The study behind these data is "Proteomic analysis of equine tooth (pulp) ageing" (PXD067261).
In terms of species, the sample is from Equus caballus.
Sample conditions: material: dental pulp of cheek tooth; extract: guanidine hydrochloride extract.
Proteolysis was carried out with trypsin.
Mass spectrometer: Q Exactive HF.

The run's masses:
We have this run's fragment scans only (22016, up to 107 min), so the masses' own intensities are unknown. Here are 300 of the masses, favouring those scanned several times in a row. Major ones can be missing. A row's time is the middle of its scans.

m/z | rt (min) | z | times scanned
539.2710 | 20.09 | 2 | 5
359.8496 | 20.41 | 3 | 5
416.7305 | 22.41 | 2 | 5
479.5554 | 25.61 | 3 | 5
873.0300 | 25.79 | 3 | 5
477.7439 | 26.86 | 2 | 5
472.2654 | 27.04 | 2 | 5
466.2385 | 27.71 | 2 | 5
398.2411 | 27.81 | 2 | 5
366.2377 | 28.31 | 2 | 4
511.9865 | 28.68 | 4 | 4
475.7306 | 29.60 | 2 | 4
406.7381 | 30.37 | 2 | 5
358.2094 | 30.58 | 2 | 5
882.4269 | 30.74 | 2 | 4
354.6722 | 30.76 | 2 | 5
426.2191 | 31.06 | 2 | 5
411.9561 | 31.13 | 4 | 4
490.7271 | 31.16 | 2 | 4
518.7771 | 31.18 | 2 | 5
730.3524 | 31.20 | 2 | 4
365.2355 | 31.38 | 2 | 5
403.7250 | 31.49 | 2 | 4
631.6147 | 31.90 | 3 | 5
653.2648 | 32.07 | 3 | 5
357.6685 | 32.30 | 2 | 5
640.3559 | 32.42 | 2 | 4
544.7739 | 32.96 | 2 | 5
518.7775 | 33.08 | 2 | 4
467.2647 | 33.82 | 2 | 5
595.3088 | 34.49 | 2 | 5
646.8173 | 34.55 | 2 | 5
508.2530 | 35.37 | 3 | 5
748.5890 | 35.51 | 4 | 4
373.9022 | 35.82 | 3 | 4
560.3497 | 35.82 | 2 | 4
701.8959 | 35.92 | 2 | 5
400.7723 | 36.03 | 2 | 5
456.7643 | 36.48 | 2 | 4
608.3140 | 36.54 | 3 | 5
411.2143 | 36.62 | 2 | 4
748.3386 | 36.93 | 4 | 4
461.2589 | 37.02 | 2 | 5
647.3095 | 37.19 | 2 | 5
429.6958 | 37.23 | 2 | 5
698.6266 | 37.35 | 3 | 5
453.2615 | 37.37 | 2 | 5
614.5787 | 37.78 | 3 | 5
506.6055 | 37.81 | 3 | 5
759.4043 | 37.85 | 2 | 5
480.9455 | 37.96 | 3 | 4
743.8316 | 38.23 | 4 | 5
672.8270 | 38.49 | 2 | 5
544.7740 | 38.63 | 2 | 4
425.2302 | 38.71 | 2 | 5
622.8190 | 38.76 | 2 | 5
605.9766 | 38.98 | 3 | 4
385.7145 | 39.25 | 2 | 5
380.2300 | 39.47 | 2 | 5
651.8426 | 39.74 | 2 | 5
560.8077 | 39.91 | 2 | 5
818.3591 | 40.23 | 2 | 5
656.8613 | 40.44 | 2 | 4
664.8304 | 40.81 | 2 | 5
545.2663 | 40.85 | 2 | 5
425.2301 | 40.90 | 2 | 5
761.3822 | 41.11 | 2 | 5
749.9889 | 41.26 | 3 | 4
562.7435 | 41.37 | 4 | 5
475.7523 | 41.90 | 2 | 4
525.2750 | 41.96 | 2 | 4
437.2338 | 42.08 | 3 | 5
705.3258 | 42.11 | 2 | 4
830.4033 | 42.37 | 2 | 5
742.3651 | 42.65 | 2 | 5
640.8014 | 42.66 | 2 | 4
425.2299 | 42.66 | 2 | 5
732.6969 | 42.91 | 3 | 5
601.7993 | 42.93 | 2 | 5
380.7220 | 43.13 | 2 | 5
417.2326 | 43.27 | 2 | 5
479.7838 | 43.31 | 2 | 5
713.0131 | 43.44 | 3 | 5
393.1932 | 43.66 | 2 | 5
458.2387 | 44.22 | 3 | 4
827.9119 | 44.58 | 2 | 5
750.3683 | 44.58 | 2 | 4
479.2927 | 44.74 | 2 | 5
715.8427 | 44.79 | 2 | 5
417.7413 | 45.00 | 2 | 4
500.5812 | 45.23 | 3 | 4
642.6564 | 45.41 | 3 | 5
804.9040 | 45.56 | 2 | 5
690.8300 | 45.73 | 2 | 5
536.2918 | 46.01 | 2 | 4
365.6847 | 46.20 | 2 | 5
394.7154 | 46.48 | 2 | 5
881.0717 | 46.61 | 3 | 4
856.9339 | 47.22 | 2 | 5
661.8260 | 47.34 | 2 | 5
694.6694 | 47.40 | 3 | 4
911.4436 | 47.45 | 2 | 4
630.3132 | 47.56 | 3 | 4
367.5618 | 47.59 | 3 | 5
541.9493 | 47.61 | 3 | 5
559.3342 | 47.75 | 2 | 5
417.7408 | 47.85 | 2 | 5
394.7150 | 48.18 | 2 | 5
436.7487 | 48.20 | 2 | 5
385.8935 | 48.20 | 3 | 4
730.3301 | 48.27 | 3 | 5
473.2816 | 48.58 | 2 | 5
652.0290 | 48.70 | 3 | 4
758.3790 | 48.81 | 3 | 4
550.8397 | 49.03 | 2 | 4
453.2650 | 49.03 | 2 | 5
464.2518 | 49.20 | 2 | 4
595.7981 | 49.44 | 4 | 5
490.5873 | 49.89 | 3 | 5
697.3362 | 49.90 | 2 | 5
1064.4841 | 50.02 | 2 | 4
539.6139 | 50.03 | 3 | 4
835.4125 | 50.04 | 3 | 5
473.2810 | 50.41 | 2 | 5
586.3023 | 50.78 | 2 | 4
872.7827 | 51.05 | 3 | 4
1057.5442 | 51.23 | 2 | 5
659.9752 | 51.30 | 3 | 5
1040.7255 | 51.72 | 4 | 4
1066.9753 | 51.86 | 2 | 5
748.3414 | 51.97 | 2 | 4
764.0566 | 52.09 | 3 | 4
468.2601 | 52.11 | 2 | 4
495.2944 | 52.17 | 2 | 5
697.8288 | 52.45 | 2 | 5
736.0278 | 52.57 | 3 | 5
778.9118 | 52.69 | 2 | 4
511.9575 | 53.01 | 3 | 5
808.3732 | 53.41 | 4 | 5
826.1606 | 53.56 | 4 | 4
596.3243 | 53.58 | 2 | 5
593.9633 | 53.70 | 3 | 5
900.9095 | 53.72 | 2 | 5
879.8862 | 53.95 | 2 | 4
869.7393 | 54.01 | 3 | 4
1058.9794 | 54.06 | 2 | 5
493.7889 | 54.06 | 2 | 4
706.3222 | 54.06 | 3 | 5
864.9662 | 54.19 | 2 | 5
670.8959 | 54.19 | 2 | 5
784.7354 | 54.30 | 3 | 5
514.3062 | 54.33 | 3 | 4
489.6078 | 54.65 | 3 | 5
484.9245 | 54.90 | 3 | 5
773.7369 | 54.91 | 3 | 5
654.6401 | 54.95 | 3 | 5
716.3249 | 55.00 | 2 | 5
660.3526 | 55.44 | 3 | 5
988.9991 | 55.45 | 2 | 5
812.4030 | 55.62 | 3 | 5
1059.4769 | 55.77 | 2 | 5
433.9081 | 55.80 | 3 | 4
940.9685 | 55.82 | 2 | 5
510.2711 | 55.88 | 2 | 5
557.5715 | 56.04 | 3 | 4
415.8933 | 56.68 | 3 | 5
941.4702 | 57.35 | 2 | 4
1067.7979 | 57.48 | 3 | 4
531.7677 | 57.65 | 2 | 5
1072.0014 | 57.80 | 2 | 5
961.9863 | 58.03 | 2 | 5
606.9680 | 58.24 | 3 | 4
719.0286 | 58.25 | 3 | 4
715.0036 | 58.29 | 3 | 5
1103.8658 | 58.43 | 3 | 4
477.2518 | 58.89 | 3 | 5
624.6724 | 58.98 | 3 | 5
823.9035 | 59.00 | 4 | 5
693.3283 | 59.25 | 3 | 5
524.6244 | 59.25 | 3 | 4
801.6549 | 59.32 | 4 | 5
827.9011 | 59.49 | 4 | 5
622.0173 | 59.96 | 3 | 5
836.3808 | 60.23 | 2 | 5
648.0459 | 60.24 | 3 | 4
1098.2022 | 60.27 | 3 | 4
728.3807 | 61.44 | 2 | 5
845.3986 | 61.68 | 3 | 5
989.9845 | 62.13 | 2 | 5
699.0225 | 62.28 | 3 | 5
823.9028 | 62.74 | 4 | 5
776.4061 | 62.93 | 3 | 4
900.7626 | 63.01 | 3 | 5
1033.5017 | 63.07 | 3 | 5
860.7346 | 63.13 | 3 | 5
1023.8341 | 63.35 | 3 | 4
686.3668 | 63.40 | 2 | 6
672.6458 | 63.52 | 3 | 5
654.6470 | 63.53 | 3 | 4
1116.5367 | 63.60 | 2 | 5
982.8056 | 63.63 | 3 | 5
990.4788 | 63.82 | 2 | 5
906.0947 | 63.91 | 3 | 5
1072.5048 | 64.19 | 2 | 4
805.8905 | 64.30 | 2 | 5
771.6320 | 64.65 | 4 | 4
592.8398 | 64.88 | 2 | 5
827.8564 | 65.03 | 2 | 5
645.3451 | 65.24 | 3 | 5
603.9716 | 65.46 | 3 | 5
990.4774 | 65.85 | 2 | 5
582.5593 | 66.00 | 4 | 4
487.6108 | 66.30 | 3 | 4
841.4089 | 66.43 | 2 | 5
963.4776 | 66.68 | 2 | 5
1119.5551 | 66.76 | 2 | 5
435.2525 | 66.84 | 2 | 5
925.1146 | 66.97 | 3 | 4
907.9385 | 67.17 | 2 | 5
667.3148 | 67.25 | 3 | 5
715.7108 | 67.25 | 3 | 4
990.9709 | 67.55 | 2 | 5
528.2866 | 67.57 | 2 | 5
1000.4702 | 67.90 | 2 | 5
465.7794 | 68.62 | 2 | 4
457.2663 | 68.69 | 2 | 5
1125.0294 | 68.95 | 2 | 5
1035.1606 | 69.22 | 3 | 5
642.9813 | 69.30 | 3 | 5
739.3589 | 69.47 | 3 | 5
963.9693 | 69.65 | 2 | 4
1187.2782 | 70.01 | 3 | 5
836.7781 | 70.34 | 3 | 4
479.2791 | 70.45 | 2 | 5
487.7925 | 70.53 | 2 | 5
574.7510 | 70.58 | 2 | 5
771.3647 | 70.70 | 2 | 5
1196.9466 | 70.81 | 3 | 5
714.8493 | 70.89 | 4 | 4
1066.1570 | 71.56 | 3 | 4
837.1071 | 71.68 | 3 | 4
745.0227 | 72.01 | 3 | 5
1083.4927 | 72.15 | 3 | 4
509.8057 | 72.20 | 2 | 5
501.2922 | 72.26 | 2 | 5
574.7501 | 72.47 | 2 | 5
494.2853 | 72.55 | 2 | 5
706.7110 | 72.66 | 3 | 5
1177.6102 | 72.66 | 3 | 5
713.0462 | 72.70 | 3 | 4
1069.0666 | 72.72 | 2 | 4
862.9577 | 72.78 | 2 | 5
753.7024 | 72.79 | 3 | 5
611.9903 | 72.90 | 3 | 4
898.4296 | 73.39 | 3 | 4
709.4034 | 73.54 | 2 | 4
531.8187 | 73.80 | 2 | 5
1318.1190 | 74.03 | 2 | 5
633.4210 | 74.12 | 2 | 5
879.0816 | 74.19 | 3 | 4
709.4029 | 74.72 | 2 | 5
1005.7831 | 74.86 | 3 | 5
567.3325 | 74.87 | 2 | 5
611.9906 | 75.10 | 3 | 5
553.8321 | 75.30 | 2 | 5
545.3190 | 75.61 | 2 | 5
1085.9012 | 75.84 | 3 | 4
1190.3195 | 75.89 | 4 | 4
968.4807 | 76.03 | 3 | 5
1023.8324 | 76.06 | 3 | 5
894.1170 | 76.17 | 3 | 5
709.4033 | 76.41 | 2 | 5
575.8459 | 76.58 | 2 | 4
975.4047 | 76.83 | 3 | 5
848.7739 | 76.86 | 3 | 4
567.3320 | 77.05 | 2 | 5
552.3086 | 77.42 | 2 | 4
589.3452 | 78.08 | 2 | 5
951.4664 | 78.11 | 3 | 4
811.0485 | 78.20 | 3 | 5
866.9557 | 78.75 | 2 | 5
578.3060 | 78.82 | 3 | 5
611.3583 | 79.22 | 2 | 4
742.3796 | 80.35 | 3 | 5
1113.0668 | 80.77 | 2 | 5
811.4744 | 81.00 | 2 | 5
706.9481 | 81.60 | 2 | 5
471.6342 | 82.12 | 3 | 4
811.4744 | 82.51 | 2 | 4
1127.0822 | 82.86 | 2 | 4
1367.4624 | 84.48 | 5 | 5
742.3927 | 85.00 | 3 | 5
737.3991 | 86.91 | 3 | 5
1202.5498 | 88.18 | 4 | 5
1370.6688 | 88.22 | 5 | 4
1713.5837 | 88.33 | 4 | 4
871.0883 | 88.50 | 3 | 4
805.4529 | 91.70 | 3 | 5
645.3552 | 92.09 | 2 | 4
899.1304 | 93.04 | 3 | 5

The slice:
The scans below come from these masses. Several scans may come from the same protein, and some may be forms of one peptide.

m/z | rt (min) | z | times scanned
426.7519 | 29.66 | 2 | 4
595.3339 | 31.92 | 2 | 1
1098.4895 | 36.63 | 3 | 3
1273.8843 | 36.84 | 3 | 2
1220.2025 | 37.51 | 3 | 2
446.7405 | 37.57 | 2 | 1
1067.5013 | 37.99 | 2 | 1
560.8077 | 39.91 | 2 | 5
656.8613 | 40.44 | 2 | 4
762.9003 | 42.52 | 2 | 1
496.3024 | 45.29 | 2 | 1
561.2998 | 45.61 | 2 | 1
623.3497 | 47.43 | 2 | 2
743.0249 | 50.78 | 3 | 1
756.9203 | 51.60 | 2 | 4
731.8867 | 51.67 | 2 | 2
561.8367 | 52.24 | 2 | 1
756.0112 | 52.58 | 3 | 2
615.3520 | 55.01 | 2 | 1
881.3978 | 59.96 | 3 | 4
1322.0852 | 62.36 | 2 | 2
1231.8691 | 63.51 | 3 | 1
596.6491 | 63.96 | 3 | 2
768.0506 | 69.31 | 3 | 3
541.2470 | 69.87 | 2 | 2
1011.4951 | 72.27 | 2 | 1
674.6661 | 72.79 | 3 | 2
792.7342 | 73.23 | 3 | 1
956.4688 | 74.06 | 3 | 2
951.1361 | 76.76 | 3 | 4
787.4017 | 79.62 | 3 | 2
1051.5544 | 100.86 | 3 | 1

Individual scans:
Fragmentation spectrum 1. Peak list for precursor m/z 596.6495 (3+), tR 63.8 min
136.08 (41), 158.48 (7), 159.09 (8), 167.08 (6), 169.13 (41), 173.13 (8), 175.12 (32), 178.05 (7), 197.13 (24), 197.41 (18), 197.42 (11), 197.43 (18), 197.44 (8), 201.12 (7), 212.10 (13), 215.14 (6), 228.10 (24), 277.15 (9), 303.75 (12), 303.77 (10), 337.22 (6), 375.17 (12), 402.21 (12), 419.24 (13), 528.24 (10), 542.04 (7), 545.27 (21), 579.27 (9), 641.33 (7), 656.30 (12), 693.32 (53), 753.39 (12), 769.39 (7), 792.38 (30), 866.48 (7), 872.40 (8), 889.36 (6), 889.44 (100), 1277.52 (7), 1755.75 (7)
Call: LGPNYLQIPVNC[Carbamidomethyl]PFR - 99%
Assigned peaks: 136.08 imm. Y | 169.13 PV-CO internal | 175.12 y1 | 197.13 PV internal | 212.10 PN internal | 277.15 YL internal | 375.17 PNY internal | 402.21 y3-NH3 | 419.24 y3 | 528.24 b5-NH3 | 545.27 b5 | 579.27 y4 | 641.33 b6-NH3 | 693.32 y5 | 769.39 b7-NH3 | 792.38 y6 | 872.40 y7-NH3 | 889.44 y7

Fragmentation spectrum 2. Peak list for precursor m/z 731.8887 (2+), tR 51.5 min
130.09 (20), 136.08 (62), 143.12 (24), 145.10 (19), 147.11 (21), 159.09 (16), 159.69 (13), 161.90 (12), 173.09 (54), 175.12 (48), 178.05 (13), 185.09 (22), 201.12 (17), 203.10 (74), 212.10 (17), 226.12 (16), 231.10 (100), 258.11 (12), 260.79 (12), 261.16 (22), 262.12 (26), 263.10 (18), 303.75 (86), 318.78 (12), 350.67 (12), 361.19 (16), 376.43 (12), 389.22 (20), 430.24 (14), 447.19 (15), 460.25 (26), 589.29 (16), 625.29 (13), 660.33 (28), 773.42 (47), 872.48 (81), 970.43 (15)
Call: none found

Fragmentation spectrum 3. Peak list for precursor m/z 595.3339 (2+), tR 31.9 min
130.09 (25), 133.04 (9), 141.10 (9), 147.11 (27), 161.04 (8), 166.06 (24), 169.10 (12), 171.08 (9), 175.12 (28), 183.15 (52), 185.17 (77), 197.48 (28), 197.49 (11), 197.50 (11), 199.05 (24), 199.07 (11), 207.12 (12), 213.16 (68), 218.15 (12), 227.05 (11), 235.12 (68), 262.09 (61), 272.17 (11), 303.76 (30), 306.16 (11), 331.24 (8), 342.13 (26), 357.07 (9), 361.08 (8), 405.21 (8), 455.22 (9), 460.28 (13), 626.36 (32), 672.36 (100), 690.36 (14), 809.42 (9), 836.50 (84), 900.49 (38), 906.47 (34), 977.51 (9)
Call: VLAPHPDELAK - 99%
Assigned peaks: 130.09 y1-NH3 | 147.11 y1 | 185.17 a2 | 213.16 b2 | 218.15 y2 | 306.16 APH internal | 331.24 y3 | 342.13 PDE internal | 405.21 y7^2 | 455.22 PDEL internal | 460.28 y4 | 672.36 y6 | 809.42 y7 | 906.47 y8 | 977.51 y9

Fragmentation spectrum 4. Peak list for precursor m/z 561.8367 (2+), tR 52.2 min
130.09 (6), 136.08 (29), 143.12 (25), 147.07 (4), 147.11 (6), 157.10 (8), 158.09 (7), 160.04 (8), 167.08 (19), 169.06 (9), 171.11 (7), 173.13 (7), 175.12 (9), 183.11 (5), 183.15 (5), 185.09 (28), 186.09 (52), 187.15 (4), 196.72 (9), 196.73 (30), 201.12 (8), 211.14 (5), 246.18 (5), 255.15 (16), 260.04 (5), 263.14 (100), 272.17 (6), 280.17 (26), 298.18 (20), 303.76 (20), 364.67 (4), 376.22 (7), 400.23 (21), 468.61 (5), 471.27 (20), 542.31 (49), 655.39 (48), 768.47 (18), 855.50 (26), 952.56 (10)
Call: GLPSLLAAGAPR - 99%
Assigned peaks: 143.12 a2 | 157.10 PS-CO internal | 158.09 y1-NH3 | 167.08 PS-H2O internal | 171.11 b2 | 173.13 SL-CO internal | 175.12 y1 | 183.11 SL-H2O internal | 183.15 LP-CO internal | 185.09 PS internal | 201.12 SL internal | 211.14 LP internal | 255.15 y2-NH3 | 263.14 y6-NH3^2 | 272.17 y2 | 280.17 LPS-H2O internal | 298.18 LPS internal | 400.23 y4 | 471.27 y5 | 542.31 y6 | 655.39 y7 | 768.47 y8 | 855.50 y9 | 952.56 y10

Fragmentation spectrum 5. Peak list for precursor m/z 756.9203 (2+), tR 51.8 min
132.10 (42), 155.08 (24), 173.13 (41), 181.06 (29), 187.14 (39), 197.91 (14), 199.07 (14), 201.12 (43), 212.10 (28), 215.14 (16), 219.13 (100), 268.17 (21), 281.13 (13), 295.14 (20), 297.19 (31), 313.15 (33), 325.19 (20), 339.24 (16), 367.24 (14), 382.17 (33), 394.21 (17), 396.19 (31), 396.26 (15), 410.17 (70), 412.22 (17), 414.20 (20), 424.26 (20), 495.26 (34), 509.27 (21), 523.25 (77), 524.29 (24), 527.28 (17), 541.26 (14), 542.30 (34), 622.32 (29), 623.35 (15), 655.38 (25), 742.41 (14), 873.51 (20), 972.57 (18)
Call: ESGPGLVKPSQTLSL - 90%
Assigned peaks: 132.10 y1 | 199.07 b2-H2O | 201.12 y2-H2O | 212.10 GPG internal | 219.13 y2 | 268.17 PGL internal | 295.14 PSQ-H2O internal | 313.15 PSQ internal | 325.19 GPGL internal | 367.24 PGLV internal | 410.17 b5-H2O | 414.20 PSQT internal | 523.25 b6-H2O | 527.28 PSQTL internal | 541.26 b6 | 622.32 b7-H2O | 873.51 y8 | 972.57 y9

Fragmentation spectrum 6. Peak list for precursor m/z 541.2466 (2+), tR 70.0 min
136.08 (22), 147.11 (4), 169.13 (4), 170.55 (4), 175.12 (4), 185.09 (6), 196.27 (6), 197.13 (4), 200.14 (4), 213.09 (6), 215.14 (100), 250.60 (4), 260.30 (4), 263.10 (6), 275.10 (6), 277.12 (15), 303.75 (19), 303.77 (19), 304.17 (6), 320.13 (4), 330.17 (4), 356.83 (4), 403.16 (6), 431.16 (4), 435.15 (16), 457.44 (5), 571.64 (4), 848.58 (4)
Call: no confident match

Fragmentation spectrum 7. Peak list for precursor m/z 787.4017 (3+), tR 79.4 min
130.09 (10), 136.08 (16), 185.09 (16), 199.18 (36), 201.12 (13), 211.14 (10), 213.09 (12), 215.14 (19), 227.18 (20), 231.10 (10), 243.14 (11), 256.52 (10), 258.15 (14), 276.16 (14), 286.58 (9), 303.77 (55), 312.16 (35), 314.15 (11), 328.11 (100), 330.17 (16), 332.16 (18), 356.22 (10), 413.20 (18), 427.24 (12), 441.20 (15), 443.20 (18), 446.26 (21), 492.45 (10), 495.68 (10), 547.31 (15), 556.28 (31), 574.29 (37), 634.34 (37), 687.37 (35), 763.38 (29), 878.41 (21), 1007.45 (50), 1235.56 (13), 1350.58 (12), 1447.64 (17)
Call: ELSMIILLPDDIEDESTGLEK - 99%
Assigned peaks: 130.09 y1-NH3 | 185.09 PD-CO internal | 199.18 II-CO internal | 201.12 LS internal | 211.14 LP internal | 213.09 PD internal | 215.14 a2 | 227.18 II internal | 243.14 b2 | 258.15 y2-H2O | 276.16 y2 | 312.16 b3-H2O | 314.15 LSM-H2O internal | 328.11 PDD internal | 330.17 b3 | 332.16 LSM internal | 441.20 LPDD internal | 443.20 b4-H2O | 446.26 y4 | 547.31 y5 | 556.28 b5-H2O | 574.29 b5 | 634.34 y6 | 687.37 b6 | 763.38 y7 | 878.41 y8 | 1007.45 y9 | 1235.56 y11 | 1350.58 y12 | 1447.64 y13

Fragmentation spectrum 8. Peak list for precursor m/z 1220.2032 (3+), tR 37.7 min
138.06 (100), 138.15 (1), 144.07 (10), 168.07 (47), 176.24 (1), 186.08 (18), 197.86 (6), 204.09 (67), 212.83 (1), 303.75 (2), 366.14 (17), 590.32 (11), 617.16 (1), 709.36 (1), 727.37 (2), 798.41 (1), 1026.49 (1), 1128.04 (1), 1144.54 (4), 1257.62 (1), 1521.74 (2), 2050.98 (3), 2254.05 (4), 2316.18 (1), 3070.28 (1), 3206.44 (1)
Call: SSLNQTYIC[Carbamidomethyl]SVAHPASSTK with an N-glycan of about 1607 Da, composition not settled, taking the precursor as the M+1 isotope peak - 90%
Assigned peaks: 138.06 ox HexNAc fragment | 144.07 ox HexNAc fragment | 168.07 ox HexNAc-2H2O | 186.08 ox HexNAc-H2O | 204.09 ox HexNAc | 366.14 ox HexHexNAc | 590.32 y6 | 709.36 y7-H2O | 727.37 y7 | 798.41 y8 | 1144.54 y11 | 1257.62 y12 | 1521.74 y14 | 2050.98 Y0 | 2254.05 Y1

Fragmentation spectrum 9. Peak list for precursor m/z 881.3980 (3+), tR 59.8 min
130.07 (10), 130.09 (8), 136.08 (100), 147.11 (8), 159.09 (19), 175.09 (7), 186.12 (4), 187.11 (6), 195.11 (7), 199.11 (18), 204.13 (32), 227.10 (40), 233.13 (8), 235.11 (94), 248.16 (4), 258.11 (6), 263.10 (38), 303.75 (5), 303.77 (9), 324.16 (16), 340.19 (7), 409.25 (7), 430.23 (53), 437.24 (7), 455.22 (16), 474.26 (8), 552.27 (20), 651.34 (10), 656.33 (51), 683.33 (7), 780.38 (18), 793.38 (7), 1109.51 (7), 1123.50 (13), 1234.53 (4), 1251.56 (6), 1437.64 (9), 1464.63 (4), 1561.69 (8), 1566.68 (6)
Call: DFYPPEIDVEWQSNEHPEPEGK - 90%
Assigned peaks: 130.09 y1-NH3 | 136.08 imm. Y | 147.11 y1 | 159.09 imm. W | 186.12 y2-H2O | 187.11 y2-NH3 | 195.11 PP internal | 199.11 PE-CO internal | 204.13 y2 | 227.10 PE internal | 235.11 a2 | 263.10 b2 | 324.16 PPE internal | 340.19 PEI internal | 430.23 y4 | 437.24 PPEI internal | 455.22 PEID internal | 552.27 PPEID internal | 651.34 PPEIDV internal | 656.33 y6 | 683.33 PEIDVE internal | 793.38 y7 | 1123.50 y10 | 1234.53 y11-NH3 | 1251.56 y11 | 1437.64 y12 | 1566.68 y13

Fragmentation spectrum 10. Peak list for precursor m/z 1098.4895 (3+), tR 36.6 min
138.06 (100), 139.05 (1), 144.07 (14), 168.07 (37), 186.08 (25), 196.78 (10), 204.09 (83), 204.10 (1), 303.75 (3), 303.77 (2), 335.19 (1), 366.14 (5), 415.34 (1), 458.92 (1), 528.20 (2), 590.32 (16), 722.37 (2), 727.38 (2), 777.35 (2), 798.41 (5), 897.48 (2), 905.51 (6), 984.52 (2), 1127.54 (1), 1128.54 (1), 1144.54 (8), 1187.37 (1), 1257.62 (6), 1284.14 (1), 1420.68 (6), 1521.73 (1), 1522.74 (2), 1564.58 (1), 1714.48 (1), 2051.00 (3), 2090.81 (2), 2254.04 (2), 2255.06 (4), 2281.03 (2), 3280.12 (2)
Call: SSLNQTYIC[Carbamidomethyl]SVAHPASSTK carrying about 1241 Da of N-glycan of unsettled composition, taking the precursor as the M+1 isotope peak - 90%
Assigned peaks: 138.06 ox HexNAc fragment | 144.07 ox HexNAc fragment | 168.07 ox HexNAc-2H2O | 186.08 ox HexNAc-H2O | 204.09 ox HexNAc | 335.19 y3 | 366.14 ox HexHexNAc | 528.20 ox Hex2HexNAc | 590.32 y6 | 727.38 y7 | 798.41 y8 | 897.48 y9 | 984.52 y10 | 1127.54 Y1^2 | 1144.54 y11 | 1257.62 y12 | 1420.68 y13 | 1521.73 y14 | 1522.74 y14+i | 2051.00 Y0

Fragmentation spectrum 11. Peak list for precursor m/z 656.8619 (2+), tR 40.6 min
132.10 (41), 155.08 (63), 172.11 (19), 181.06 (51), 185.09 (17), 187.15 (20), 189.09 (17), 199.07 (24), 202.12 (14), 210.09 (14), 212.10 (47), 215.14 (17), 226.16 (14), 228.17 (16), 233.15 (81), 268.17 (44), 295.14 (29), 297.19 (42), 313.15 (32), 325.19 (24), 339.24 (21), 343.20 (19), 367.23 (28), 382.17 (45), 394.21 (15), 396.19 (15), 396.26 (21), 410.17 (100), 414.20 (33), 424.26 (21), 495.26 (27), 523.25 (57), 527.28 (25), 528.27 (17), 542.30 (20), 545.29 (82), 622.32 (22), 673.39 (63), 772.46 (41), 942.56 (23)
Against scan 5, this peptide measures about 200.12 Da lighter. Recurring here: scan 5's y1. Shifted by that mass: scan 5's y8 to 673.39 (y6 here), y9 to 772.46 (y7 here).
Call: ESGPGLVKPSQTL - 99%
Assigned peaks: 132.10 y1 | 155.08 GP internal | 185.09 PS internal | 189.09 a2 | 199.07 b2-H2O | 212.10 GPG internal | 215.14 y2-H2O | 226.16 KP internal | 228.17 VK internal | 233.15 y2 | 268.17 PGL internal | 295.14 PSQ-H2O internal | 313.15 PSQ internal | 325.19 GPGL internal | 343.20 y3-H2O | 367.23 PGLV internal | 410.17 b5-H2O | 414.20 PSQT internal | 523.25 b6-H2O | 527.28 y5-H2O | 528.27 y5-NH3 | 545.29 y5 | 622.32 b7-H2O | 673.39 y6 | 772.46 y7 | 942.56 y9

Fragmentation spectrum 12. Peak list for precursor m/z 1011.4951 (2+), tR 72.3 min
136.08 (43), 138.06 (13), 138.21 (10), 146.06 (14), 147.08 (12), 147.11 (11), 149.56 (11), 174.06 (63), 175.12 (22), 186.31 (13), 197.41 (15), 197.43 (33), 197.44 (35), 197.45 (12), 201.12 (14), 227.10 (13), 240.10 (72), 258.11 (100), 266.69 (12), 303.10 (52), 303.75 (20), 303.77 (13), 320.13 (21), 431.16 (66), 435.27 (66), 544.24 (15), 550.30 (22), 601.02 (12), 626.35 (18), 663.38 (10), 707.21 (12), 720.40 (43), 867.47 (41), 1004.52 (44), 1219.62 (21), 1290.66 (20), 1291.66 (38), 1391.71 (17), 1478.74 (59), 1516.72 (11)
Call: [Acetyl]-MEQLSTANTHFAVDLFR - 99%
Assigned peaks: 146.06 a1 | 174.06 b1 | 175.12 y1 | 201.12 LS internal | 240.10 EQ-H2O internal | 258.11 EQ internal | 303.10 b2 | 431.16 b3 | 435.27 y3 | 544.24 b4 | 550.30 y4 | 720.40 y6 | 867.47 y7 | 1004.52 y8 | 1219.62 y10 | 1290.66 y11 | 1391.71 y12 | 1478.74 y13

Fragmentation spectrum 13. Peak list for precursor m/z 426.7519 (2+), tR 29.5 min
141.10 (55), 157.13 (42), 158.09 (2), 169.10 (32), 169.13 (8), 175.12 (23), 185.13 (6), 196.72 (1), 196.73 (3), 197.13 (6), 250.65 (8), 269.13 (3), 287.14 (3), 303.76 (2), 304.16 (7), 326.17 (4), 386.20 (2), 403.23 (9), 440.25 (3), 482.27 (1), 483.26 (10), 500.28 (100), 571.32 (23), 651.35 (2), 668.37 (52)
Call: ALPAPVER - 99%
Assigned peaks: 141.10 PA-CO internal | 157.13 a2 | 158.09 y1-NH3 | 169.10 PA internal | 169.13 PV-CO internal | 175.12 y1 | 185.13 b2 | 197.13 PV internal | 250.65 y4^2 | 287.14 y2-NH3 | 304.16 y2 | 326.17 PVE internal | 386.20 y3-NH3 | 403.23 y3 | 482.27 y4-H2O | 483.26 y4-NH3 | 500.28 y4 | 571.32 y5 | 651.35 y6-NH3 | 668.37 y6

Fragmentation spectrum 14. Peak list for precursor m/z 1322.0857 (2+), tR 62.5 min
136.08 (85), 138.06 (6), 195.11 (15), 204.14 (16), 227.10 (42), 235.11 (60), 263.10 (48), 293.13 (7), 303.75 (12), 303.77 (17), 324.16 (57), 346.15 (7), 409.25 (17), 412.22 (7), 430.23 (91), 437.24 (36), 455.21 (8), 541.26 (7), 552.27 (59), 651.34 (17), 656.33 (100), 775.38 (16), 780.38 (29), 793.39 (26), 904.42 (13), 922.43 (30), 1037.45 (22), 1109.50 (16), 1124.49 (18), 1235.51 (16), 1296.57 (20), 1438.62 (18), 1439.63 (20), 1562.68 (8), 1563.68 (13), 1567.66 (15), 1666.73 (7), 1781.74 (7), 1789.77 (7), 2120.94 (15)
Relative to scan 9, the neutral mass is about 0.98 Da heavier. Recurring here: that scan's b2, y2, y4, y6 and y7. Shifted by that mass: scan 9's y10 to 1124.49, y12 to 1438.62, y13 to 1567.66.
Call: DFYPPEIDVEWQSN[Deamidated]EHPEPEGK - 99%
Assigned peaks: 136.08 imm. Y | 195.11 PP internal | 204.14 y2 | 227.10 PE internal | 235.11 a2 | 263.10 b2 | 324.16 PPE internal | 412.22 y4-H2O | 430.23 y4 | 437.24 PPEI internal | 455.21 PEID internal | 541.26 y5-H2O | 552.27 PPEID internal | 651.34 PPEIDV internal | 656.33 y6 | 775.38 y7-H2O | 793.39 y7 | 904.42 y8-H2O | 922.43 y8 | 1037.45 y9 | 1109.50 y19^2 | 1124.49 y10 | 1235.51 y11-NH3 | 1438.62 y12 | 1439.63 y12+i | 1567.66 y13 | 1666.73 y14 | 1781.74 y15 | 2120.94 y18

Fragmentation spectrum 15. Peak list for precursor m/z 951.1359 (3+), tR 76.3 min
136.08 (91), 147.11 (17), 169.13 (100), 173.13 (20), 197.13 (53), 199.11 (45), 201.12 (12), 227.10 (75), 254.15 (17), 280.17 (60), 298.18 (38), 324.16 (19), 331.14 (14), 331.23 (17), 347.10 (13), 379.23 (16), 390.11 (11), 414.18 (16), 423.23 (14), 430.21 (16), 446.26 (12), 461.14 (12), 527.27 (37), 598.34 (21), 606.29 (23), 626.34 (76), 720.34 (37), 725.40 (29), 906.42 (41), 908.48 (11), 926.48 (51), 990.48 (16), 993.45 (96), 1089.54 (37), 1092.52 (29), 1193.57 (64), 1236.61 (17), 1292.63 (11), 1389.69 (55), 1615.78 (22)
Call: VPVGC[Carbamidomethyl]LVSNYFPEPVTVSWNC[Carbamidomethyl]DALK - 99%
Assigned peaks: 136.08 imm. Y | 147.11 y1 | 169.13 a2 | 173.13 VT-CO internal | 197.13 b2 | 199.11 PE-CO internal | 201.12 VT internal | 227.10 PE internal | 254.15 PVG internal | 280.17 PVT-H2O internal | 298.18 PVT internal | 324.16 PEP internal | 331.14 GC[Carbamidomethyl]L internal | 331.23 y3 | 347.10 C[Carbamidomethyl]DA internal | 390.11 NC[Carbamidomethyl]D internal | 414.18 PVGC[Carbamidomethyl] internal | 423.23 PEPV internal | 430.21 VGC[Carbamidomethyl]L internal | 446.26 y4 | 461.14 NC[Carbamidomethyl]DA internal | 527.27 PVGC[Carbamidomethyl]L internal | 598.34 a6 | 606.29 y5 | 626.34 b6 | 720.34 y6 | 725.40 b7 | 906.42 y7 | 926.48 b9 | 993.45 y8 | 1089.54 b10 | 1092.52 y9 | 1193.57 y10 | 1236.61 b11 | 1292.63 y11 | 1389.69 y12 | 1615.78 y14

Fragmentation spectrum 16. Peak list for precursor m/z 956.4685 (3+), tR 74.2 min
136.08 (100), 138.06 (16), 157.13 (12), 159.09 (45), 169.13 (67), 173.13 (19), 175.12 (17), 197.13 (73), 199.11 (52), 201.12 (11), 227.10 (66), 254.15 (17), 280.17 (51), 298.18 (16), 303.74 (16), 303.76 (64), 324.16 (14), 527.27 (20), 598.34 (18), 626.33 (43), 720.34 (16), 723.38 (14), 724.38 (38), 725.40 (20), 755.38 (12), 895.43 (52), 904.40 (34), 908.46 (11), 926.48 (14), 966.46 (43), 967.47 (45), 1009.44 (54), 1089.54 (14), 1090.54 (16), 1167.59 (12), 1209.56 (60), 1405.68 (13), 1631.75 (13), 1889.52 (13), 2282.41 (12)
Call: VPVGC[Carbamidomethyl]LVSNYFPEPVTVSW[Oxidation]NC[Carbamidomethyl]DALK - 40%; something else - 60%
Assigned peaks: 136.08 imm. Y | 159.09 imm. W | 169.13 a2 | 173.13 VT-CO internal | 197.13 b2 | 199.11 PE-CO internal | 201.12 VT internal | 227.10 PE internal | 254.15 PVG internal | 280.17 PVT-H2O internal | 298.18 PVT internal | 324.16 PEP internal | 527.27 PVGC[Carbamidomethyl]L internal | 598.34 a6 | 626.33 b6 | 720.34 y6 | 725.40 b7 | 904.40 y7-H2O | 908.46 b9-H2O | 926.48 b9 | 1009.44 y8 | 1089.54 b10 | 1090.54 b10+i | 1209.56 y10 | 1405.68 y12 | 1631.75 y14

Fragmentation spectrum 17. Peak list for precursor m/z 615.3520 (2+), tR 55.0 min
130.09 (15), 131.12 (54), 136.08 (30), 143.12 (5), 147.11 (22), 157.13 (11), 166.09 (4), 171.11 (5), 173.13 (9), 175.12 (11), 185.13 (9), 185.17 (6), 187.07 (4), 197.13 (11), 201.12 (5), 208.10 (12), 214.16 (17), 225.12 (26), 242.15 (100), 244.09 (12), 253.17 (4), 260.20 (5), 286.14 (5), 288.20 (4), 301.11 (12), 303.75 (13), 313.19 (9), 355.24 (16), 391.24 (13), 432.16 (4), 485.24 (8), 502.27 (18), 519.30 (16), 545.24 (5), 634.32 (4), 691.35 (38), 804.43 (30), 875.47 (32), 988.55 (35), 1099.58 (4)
Call: IQLALGDQMLK - 99%
Assigned peaks: 130.09 y1-NH3 | 143.12 LG-CO internal | 147.11 y1 | 157.13 LA-CO internal | 171.11 LG internal | 185.13 LA internal | 214.16 a2 | 225.12 b2-NH3 | 242.15 b2 | 244.09 DQ internal | 260.20 y2 | 286.14 LGD internal | 301.11 GDQ internal | 313.19 QLA internal | 355.24 b3 | 391.24 y3 | 432.16 GDQM internal | 502.27 y4-NH3 | 519.30 y4 | 634.32 y5 | 691.35 y6 | 804.43 y7 | 875.47 y8 | 988.55 y9 | 1099.58 y10-NH3

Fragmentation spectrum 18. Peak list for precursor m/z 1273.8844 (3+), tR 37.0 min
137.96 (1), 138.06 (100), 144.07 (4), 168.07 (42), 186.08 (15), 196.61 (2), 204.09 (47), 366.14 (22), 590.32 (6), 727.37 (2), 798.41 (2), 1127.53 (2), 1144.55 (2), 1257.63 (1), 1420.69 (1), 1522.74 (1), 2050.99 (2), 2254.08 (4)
Call: SSLNQTYIC[Carbamidomethyl]SVAHPASSTK, glycosylated (about 1769 Da of glycan, composition uncertain) - 90%
Assigned peaks: 138.06 ox HexNAc fragment | 144.07 ox HexNAc fragment | 168.07 ox HexNAc-2H2O | 186.08 ox HexNAc-H2O | 204.09 ox HexNAc | 366.14 ox HexHexNAc | 590.32 y6 | 727.37 y7 | 798.41 y8 | 1144.55 y11 | 1257.63 y12 | 1420.69 y13 | 2050.99 Y0 | 2254.08 Y1

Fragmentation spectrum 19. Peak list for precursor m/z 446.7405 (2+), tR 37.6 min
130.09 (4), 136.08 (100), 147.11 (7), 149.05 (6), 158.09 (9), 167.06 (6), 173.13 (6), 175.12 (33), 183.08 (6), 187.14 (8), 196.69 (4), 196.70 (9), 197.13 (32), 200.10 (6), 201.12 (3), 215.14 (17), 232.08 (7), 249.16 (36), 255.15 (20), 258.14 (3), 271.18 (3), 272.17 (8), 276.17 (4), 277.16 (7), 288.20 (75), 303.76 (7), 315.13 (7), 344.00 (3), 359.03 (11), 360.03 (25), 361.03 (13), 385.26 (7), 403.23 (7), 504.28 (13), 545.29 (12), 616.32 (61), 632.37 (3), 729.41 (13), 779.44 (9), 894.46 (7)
Call: YLAC[Carbamidomethyl]LPR - 99%
Assigned peaks: 136.08 imm. Y | 158.09 y1-NH3 | 175.12 y1 | 232.08 AC[Carbamidomethyl] internal | 249.16 a2 | 255.15 y2-NH3 | 272.17 y2 | 277.16 b2 | 385.26 y3 | 545.29 y4 | 616.32 y5 | 729.41 y6
Another precursor seems to contribute: EIAQDFKTDLR, charge 3, m/z 445.90; its peaks: 288.20 y2 | 403.23 y3 | 504.28 y4 | 632.37 y5 | 779.44 y6 | 894.46 y7

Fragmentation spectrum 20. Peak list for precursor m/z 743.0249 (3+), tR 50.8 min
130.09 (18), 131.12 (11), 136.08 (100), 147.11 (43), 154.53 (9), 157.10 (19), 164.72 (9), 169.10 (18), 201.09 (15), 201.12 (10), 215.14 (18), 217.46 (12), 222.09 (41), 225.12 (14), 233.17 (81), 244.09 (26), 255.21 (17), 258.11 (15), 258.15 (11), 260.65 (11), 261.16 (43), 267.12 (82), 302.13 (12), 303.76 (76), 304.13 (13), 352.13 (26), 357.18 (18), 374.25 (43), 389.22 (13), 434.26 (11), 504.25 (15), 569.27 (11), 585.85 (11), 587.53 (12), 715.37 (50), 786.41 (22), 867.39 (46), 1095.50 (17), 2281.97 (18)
Call: MYGAELASVDFQQAPEDARK as its M+1 isotope - 90%
Assigned peaks: 130.09 y1-NH3 | 136.08 imm. Y | 147.11 y1 | 258.11 GAE internal | 258.15 ASV internal | 267.12 a2 | 302.13 SVD internal | 352.13 b3 | 374.25 y3 | 715.37 y6 | 786.41 y7

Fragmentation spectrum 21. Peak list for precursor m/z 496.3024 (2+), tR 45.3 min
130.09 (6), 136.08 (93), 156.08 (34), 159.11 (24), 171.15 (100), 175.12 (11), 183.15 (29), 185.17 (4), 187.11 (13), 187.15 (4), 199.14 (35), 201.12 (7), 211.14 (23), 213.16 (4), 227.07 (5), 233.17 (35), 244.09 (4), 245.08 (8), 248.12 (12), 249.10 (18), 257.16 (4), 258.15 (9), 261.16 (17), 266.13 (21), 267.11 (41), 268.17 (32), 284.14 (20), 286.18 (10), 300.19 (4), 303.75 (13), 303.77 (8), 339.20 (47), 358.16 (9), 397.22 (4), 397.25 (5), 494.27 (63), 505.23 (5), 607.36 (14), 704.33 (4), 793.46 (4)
Call: VVSVLPIQH - 99%
Assigned peaks: 156.08 y1 | 159.11 VS-CO internal | 171.15 a2 | 183.15 LP-CO internal | 185.17 VL-CO internal | 187.11 VS internal | 199.14 b2 | 211.14 LP internal | 213.16 VL internal | 266.13 y2-H2O | 267.11 y2-NH3 | 268.17 b3-H2O | 284.14 y2 | 286.18 b3 | 300.19 SVL internal | 339.20 PIQ internal | 397.22 y3 | 397.25 SVLP internal | 494.27 y4 | 607.36 y5 | 793.46 y7

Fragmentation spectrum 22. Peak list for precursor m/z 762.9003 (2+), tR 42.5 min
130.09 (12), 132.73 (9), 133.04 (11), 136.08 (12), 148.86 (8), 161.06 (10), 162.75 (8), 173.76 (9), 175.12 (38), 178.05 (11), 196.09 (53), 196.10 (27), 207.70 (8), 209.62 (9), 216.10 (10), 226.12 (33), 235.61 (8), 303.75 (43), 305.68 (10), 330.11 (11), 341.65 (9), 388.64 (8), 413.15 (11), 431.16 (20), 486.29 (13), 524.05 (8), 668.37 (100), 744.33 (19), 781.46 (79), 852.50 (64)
Call: C[Pyro-carbamidomethyl]SVTNKALPAPVER - 40%; something else - 60%
Assigned peaks: 175.12 y1 | 216.10 TN internal | 330.11 b3 | 413.15 b4-H2O | 431.16 b4 | 668.37 y6 | 744.33 b7 | 781.46 y7 | 852.50 y8

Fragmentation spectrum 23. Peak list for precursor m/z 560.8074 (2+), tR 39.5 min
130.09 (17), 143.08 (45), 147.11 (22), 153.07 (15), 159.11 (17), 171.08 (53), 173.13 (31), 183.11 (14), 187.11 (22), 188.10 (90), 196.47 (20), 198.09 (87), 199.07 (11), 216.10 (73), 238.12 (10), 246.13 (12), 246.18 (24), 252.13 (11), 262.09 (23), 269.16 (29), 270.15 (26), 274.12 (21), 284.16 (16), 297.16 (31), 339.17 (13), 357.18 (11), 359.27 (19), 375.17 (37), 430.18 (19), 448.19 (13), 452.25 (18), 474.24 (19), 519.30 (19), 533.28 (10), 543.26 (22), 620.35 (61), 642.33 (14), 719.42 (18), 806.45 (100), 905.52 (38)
Call: NTVSVTC[Carbamidomethyl]LVK - 99%
Assigned peaks: 130.09 y1-NH3 | 147.11 y1 | 159.11 VS-CO internal | 187.11 VS internal | 188.10 a2 | 198.09 b2-H2O | 199.07 b2-NH3 | 216.10 b2 | 246.13 C[Carbamidomethyl]L-CO internal | 246.18 y2 | 262.09 TC[Carbamidomethyl] internal | 274.12 C[Carbamidomethyl]L internal | 297.16 b3-H2O | 359.27 y3 | 375.17 TC[Carbamidomethyl]L internal | 448.19 SVTC[Carbamidomethyl] internal | 474.24 VTC[Carbamidomethyl]L internal | 519.30 y4 | 620.35 y5 | 719.42 y6 | 806.45 y7 | 905.52 y8

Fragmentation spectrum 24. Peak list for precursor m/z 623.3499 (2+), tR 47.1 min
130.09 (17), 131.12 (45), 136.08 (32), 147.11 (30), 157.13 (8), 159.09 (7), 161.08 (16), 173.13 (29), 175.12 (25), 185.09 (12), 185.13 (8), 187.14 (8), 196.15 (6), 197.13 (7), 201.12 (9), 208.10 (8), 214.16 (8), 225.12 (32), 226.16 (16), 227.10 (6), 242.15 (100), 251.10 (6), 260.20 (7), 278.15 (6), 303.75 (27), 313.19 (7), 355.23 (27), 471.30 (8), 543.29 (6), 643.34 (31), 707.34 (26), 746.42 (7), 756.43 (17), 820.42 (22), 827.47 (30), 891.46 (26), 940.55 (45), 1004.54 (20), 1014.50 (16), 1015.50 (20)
Against scan 17, this peptide measures about 16.00 Da heavier. Shared peaks include scan 17's b2, b3, y1 and y2. Moved by the same mass: that scan's y6 to 707.34, y7 to 820.42, y8 to 891.46, y9 to 1004.54.
Call: IQLALGDQM[Oxidation]LK - 99%
Assigned peaks: 130.09 y1-NH3 | 147.11 y1 | 157.13 LA-CO internal | 185.13 LA internal | 214.16 a2 | 225.12 b2-NH3 | 242.15 b2 | 260.20 y2 | 313.19 QLA internal | 355.23 b3 | 471.30 y4-CH4SO | 643.34 y6-CH4SO | 707.34 y6 | 756.43 y7-CH4SO | 820.42 y7 | 891.46 y8 | 940.55 y9-CH4SO | 1004.54 y9

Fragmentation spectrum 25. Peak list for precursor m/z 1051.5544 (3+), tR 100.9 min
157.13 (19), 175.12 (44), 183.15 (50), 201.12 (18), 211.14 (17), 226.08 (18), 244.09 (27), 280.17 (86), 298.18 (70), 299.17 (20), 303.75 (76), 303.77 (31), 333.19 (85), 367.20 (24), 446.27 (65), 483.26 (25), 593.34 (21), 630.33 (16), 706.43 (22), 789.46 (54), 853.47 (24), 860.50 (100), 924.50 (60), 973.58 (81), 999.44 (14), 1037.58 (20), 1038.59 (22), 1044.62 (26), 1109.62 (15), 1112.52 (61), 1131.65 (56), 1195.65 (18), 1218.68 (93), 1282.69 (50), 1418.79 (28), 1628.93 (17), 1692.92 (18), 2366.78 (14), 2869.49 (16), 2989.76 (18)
Call: ALNESDPTGNIFISPLSISSALAM[Oxidation]IFLGTR as its M+1 isotope - 90%
Assigned peaks: 157.13 a2 | 175.12 y1 | 280.17 ISP-H2O internal | 298.18 ISP internal | 299.17 b3 | 333.19 y3 | 446.27 y4 | 483.26 PTGNI internal | 593.34 y5 | 630.33 PTGNIF internal | 706.43 y6 | 789.46 y7-CH4SO | 853.47 y7 | 860.50 y8-CH4SO | 924.50 y8 | 973.58 y9-CH4SO | 999.44 b10 | 1037.58 y9 | 1038.59 y9+i | 1044.62 y10-CH4SO | 1112.52 b11 | 1131.65 y11-CH4SO | 1195.65 y11 | 1218.68 y12-CH4SO | 1282.69 y12 | 1418.79 y14-CH4SO | 1628.93 y16-CH4SO | 1692.92 y16

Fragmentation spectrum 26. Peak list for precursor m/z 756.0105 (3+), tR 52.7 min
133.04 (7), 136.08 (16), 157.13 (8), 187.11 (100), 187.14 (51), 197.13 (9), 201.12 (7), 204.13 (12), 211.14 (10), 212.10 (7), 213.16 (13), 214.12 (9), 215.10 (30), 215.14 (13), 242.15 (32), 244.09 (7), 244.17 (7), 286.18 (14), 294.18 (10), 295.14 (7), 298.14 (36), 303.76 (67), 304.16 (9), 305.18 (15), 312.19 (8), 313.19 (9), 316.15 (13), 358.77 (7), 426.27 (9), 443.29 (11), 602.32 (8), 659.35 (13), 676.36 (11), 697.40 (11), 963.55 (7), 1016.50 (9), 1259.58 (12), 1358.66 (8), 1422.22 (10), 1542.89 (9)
Call: no reliable match

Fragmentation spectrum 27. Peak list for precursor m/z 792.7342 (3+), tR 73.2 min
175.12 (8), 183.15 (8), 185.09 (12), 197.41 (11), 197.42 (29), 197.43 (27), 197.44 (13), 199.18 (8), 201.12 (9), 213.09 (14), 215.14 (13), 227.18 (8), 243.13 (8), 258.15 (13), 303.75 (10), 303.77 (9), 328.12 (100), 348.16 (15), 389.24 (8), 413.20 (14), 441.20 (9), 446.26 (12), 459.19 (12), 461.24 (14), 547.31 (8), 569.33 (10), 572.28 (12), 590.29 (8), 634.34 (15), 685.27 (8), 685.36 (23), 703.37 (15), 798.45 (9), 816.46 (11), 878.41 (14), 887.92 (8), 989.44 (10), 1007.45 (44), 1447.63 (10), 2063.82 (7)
Relative to scan 7, this peptide measures about 16.00 Da heavier. The peaks in common include that scan's b2, y4, y5, y6, y8, y9 and y13. Shifted by that mass: that scan's b5 to 590.29, b6 to 703.37.
Call: ELSM[Oxidation]IILLPDDIEDESTGLEK - 99%
Assigned peaks: 185.09 PD-CO internal | 199.18 II-CO internal | 201.12 LS internal | 213.09 PD internal | 215.14 a2 | 227.18 II internal | 243.13 b2 | 258.15 y2-H2O | 328.12 PDD internal | 348.16 LSM[Oxidation] internal | 389.24 y3 | 413.20 b4-CH4SO | 441.20 LPDD internal | 446.26 y4 | 459.19 b4-H2O | 461.24 LSM[Oxidation]I internal | 547.31 y5 | 572.28 b5-H2O | 590.29 b5 | 634.34 y6 | 685.27 PDDIED internal | 685.36 b6-H2O | 703.37 b6 | 798.45 b7-H2O | 816.46 b7 | 878.41 y8 | 989.44 y9-H2O | 1007.45 y9 | 1447.63 y13

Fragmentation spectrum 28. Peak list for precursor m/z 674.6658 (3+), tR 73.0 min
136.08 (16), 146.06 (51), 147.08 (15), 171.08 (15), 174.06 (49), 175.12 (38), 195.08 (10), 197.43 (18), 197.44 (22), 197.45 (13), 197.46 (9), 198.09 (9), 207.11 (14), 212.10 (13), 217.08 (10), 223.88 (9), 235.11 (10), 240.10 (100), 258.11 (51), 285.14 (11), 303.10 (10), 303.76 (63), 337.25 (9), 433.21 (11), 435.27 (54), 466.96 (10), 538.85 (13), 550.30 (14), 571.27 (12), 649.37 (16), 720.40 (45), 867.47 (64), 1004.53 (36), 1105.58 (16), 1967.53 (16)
The same neutral mass as scan 12, in a different charge state. Shared peaks include scan 12's b1, b2, y1, y3, y4, y6, y7 and y8.
Call: [Acetyl]-MEQLSTANTHFAVDLFR - 99%
Assigned peaks: 146.06 a1 | 174.06 b1 | 175.12 y1 | 240.10 EQ-H2O internal | 258.11 EQ internal | 285.14 HF internal | 303.10 b2 | 433.21 FAVD internal | 435.27 y3 | 550.30 y4 | 649.37 y5 | 720.40 y6 | 867.47 y7 | 1004.53 y8 | 1105.58 y9

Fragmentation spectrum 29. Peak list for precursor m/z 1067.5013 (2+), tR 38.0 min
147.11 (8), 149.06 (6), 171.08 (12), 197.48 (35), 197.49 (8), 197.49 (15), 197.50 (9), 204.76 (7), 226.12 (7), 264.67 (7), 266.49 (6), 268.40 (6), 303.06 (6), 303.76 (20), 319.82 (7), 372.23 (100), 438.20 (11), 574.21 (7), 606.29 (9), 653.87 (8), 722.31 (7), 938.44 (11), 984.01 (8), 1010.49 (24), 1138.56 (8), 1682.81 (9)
Call: none found

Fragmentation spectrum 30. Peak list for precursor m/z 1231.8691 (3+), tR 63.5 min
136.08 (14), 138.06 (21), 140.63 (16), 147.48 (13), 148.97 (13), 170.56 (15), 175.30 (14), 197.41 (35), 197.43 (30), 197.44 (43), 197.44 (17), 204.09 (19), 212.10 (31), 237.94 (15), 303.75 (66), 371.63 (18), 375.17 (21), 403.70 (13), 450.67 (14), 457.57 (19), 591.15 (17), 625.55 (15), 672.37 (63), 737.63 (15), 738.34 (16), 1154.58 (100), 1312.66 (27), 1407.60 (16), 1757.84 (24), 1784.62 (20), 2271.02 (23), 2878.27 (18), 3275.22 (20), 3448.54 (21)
Call: DGPMC[Carbamidomethyl]M[Oxidation]FDNQGGAPNYYPNSFSAPEQQPSALER as its M+2 isotope - 20%; DGPM[Oxidation]C[Carbamidomethyl]MFDNQGGAPNYYPNSFSAPEQQPSALER as its M+2 isotope - 15%; DGP[Oxidation]MC[Carbamidomethyl]MFDNQGGAPNYYPNSFSAPEQQPSALER as its M+2 isotope - 10%; DGPMC[Carbamidomethyl]MFDNQGGAP[Oxidation]NYYPNSFSAPEQQPSALER as its M+2 isotope - 10%; something else - 45%
Assigned peaks (best match): 136.08 imm. Y | 375.17 PNY internal | 672.37 y6 | 1154.58 y10 | 1312.66 y12 | 1757.84 y16

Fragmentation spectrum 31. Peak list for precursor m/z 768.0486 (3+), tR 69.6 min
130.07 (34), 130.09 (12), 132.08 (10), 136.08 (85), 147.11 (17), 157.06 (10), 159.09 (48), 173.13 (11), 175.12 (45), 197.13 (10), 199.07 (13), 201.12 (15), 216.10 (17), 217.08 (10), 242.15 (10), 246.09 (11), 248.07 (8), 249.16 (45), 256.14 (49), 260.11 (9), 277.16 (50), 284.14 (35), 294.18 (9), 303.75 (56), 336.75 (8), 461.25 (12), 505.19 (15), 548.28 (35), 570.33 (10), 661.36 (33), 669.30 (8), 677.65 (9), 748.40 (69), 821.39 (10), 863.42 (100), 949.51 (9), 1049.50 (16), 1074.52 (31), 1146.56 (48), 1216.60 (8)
Call: LYITTC[Carbamidomethyl]SFVAPWN[Deamidated]SLSSAQR - 90%
Assigned peaks: 136.08 imm. Y | 159.09 imm. W | 173.13 SL-CO internal | 175.12 y1 | 201.12 SL internal | 248.07 C[Carbamidomethyl]S internal | 249.16 a2 | 256.14 PW-CO internal | 277.16 b2 | 284.14 PW internal | 461.25 y4 | 548.28 y5 | 661.36 y6 | 748.40 y7 | 821.39 b7-H2O | 863.42 y8 | 1049.50 y9 | 1146.56 y10

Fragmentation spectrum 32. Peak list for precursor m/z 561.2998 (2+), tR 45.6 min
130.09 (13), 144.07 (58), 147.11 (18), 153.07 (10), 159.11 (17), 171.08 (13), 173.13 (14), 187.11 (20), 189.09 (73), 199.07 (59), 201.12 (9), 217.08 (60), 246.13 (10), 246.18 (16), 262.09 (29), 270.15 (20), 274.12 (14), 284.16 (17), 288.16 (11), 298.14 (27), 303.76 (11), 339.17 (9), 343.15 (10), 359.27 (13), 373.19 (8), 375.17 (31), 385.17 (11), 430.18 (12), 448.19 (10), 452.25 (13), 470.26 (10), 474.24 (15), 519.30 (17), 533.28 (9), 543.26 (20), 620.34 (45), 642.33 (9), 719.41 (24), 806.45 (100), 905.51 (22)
Compared with scan 23, the neutral mass is about 0.98 Da heavier. The peaks in common include scan 23's y1, y2, y3, y4, y5, y6, y7 and y8. Moved by the same mass: that scan's b2 to 217.08.
Call: N[Deamidated]TVSVTC[Carbamidomethyl]LVK - 98%
Assigned peaks: 130.09 y1-NH3 | 147.11 y1 | 159.11 VS-CO internal | 173.13 TV-CO internal | 187.11 VS internal | 189.09 a2 | 199.07 b2-H2O | 201.12 TV internal | 217.08 b2 | 246.13 C[Carbamidomethyl]L-CO internal | 246.18 y2 | 262.09 TC[Carbamidomethyl] internal | 274.12 C[Carbamidomethyl]L internal | 288.16 a3 | 298.14 b3-H2O | 359.27 y3 | 373.19 C[Carbamidomethyl]LV internal | 375.17 TC[Carbamidomethyl]L internal | 385.17 b4-H2O | 448.19 SVTC[Carbamidomethyl] internal | 474.24 VTC[Carbamidomethyl]L internal | 519.30 y4 | 620.34 y5 | 719.41 y6 | 806.45 y7 | 905.51 y8

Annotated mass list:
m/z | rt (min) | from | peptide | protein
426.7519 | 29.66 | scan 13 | ALPAPVER | IGHM
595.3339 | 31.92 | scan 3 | VLAPHPDELAK | IGHM
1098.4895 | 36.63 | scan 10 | SSLNQTYIC[Carbamidomethyl]SVAHPASSTK with an N-glycan of about 1241 Da, composition not settled, taking the precursor as the M+1 isotope peak | IGHM
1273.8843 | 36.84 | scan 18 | SSLNQTYIC[Carbamidomethyl]SVAHPASSTK, glycosylated (about 1769 Da of glycan, composition uncertain) | IGHM
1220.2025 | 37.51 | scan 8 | SSLNQTYIC[Carbamidomethyl]SVAHPASSTK with an N-glycan of about 1607 Da, composition not settled, taking the precursor as the M+1 isotope peak | IGHM
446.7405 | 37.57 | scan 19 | YLAC[Carbamidomethyl]LPR | TIMP1
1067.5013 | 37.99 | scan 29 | unknown | -
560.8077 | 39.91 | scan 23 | NTVSVTC[Carbamidomethyl]LVK | IGHM
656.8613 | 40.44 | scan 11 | ESGPGLVKPSQTL | IGHM
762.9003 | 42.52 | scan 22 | C[Pyro-carbamidomethyl]SVTNKALPAPVER (only a guess) | IGHM, if the peptide is right
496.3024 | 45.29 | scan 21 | VVSVLPIQH | IGHM
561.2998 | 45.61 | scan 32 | N[Deamidated]TVSVTC[Carbamidomethyl]LVK | IGHM
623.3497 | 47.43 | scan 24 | IQLALGDQM[Oxidation]LK | ICAM3
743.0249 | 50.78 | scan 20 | MYGAELASVDFQQAPEDARK as its M+1 isotope | SERPINB1
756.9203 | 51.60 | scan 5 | ESGPGLVKPSQTLSL | IGHM
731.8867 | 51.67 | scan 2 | unknown | -
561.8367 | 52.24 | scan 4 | GLPSLLAAGAPR | ITGAL
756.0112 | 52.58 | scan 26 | unknown | -
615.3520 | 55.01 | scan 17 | IQLALGDQMLK | ICAM3
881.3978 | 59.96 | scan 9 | DFYPPEIDVEWQSNEHPEPEGK | IGHM
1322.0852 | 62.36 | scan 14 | DFYPPEIDVEWQSN[Deamidated]EHPEPEGK | IGHM
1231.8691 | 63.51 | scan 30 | DGPMC[Carbamidomethyl]M[Oxidation]FDNQGGAPNYYPNSFSAPEQQPSALER as its M+2 isotope (only a guess) | CAT, if the peptide is right
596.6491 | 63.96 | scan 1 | LGPNYLQIPVNC[Carbamidomethyl]PFR | CAT
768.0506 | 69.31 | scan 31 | LYITTC[Carbamidomethyl]SFVAPWN[Deamidated]SLSSAQR | TIMP1
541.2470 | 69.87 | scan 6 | unknown | -
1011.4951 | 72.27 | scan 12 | [Acetyl]-MEQLSTANTHFAVDLFR | SERPINB1
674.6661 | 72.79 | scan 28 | [Acetyl]-MEQLSTANTHFAVDLFR | SERPINB1
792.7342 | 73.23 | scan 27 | ELSM[Oxidation]IILLPDDIEDESTGLEK | SERPINB1
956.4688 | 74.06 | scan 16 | VPVGC[Carbamidomethyl]LVSNYFPEPVTVSW[Oxidation]NC[Carbamidomethyl]DALK (only a guess) | IGHM, if the peptide is right
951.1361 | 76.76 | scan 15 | VPVGC[Carbamidomethyl]LVSNYFPEPVTVSWNC[Carbamidomethyl]DALK | IGHM
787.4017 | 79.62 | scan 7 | ELSMIILLPDDIEDESTGLEK | SERPINB1
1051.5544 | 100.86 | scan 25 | ALNESDPTGNIFISPLSISSALAM[Oxidation]IFLGTR as its M+1 isotope | SERPINB1

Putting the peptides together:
- Scans 3, 5, 8, 9, 10, 11, 13, 14, 15, 18, 21, 23 and 32: 9 peptides of Immunoglobulin heavy constant mu (IGHM, H9GZQ9). These scans cover residues 25-39, 152-176, 203-221, 309-317, 334-341 and 357-399 of its 525 residues. Scans 16 and 22 may belong here too.
- Scans 7, 12, 20, 25, 27 and 28: 4 peptides of Leukocyte elastase inhibitor (SERPINB1, P05619). These scans cover residues 1-47, 111-130 and 225-245 of its 379 residues.
- Scans 19 and 31: 2 peptides of Metalloproteinase inhibitor 1 (TIMP1, O02722). These scans cover residues 117-136 and 186-192 of its 207 residues.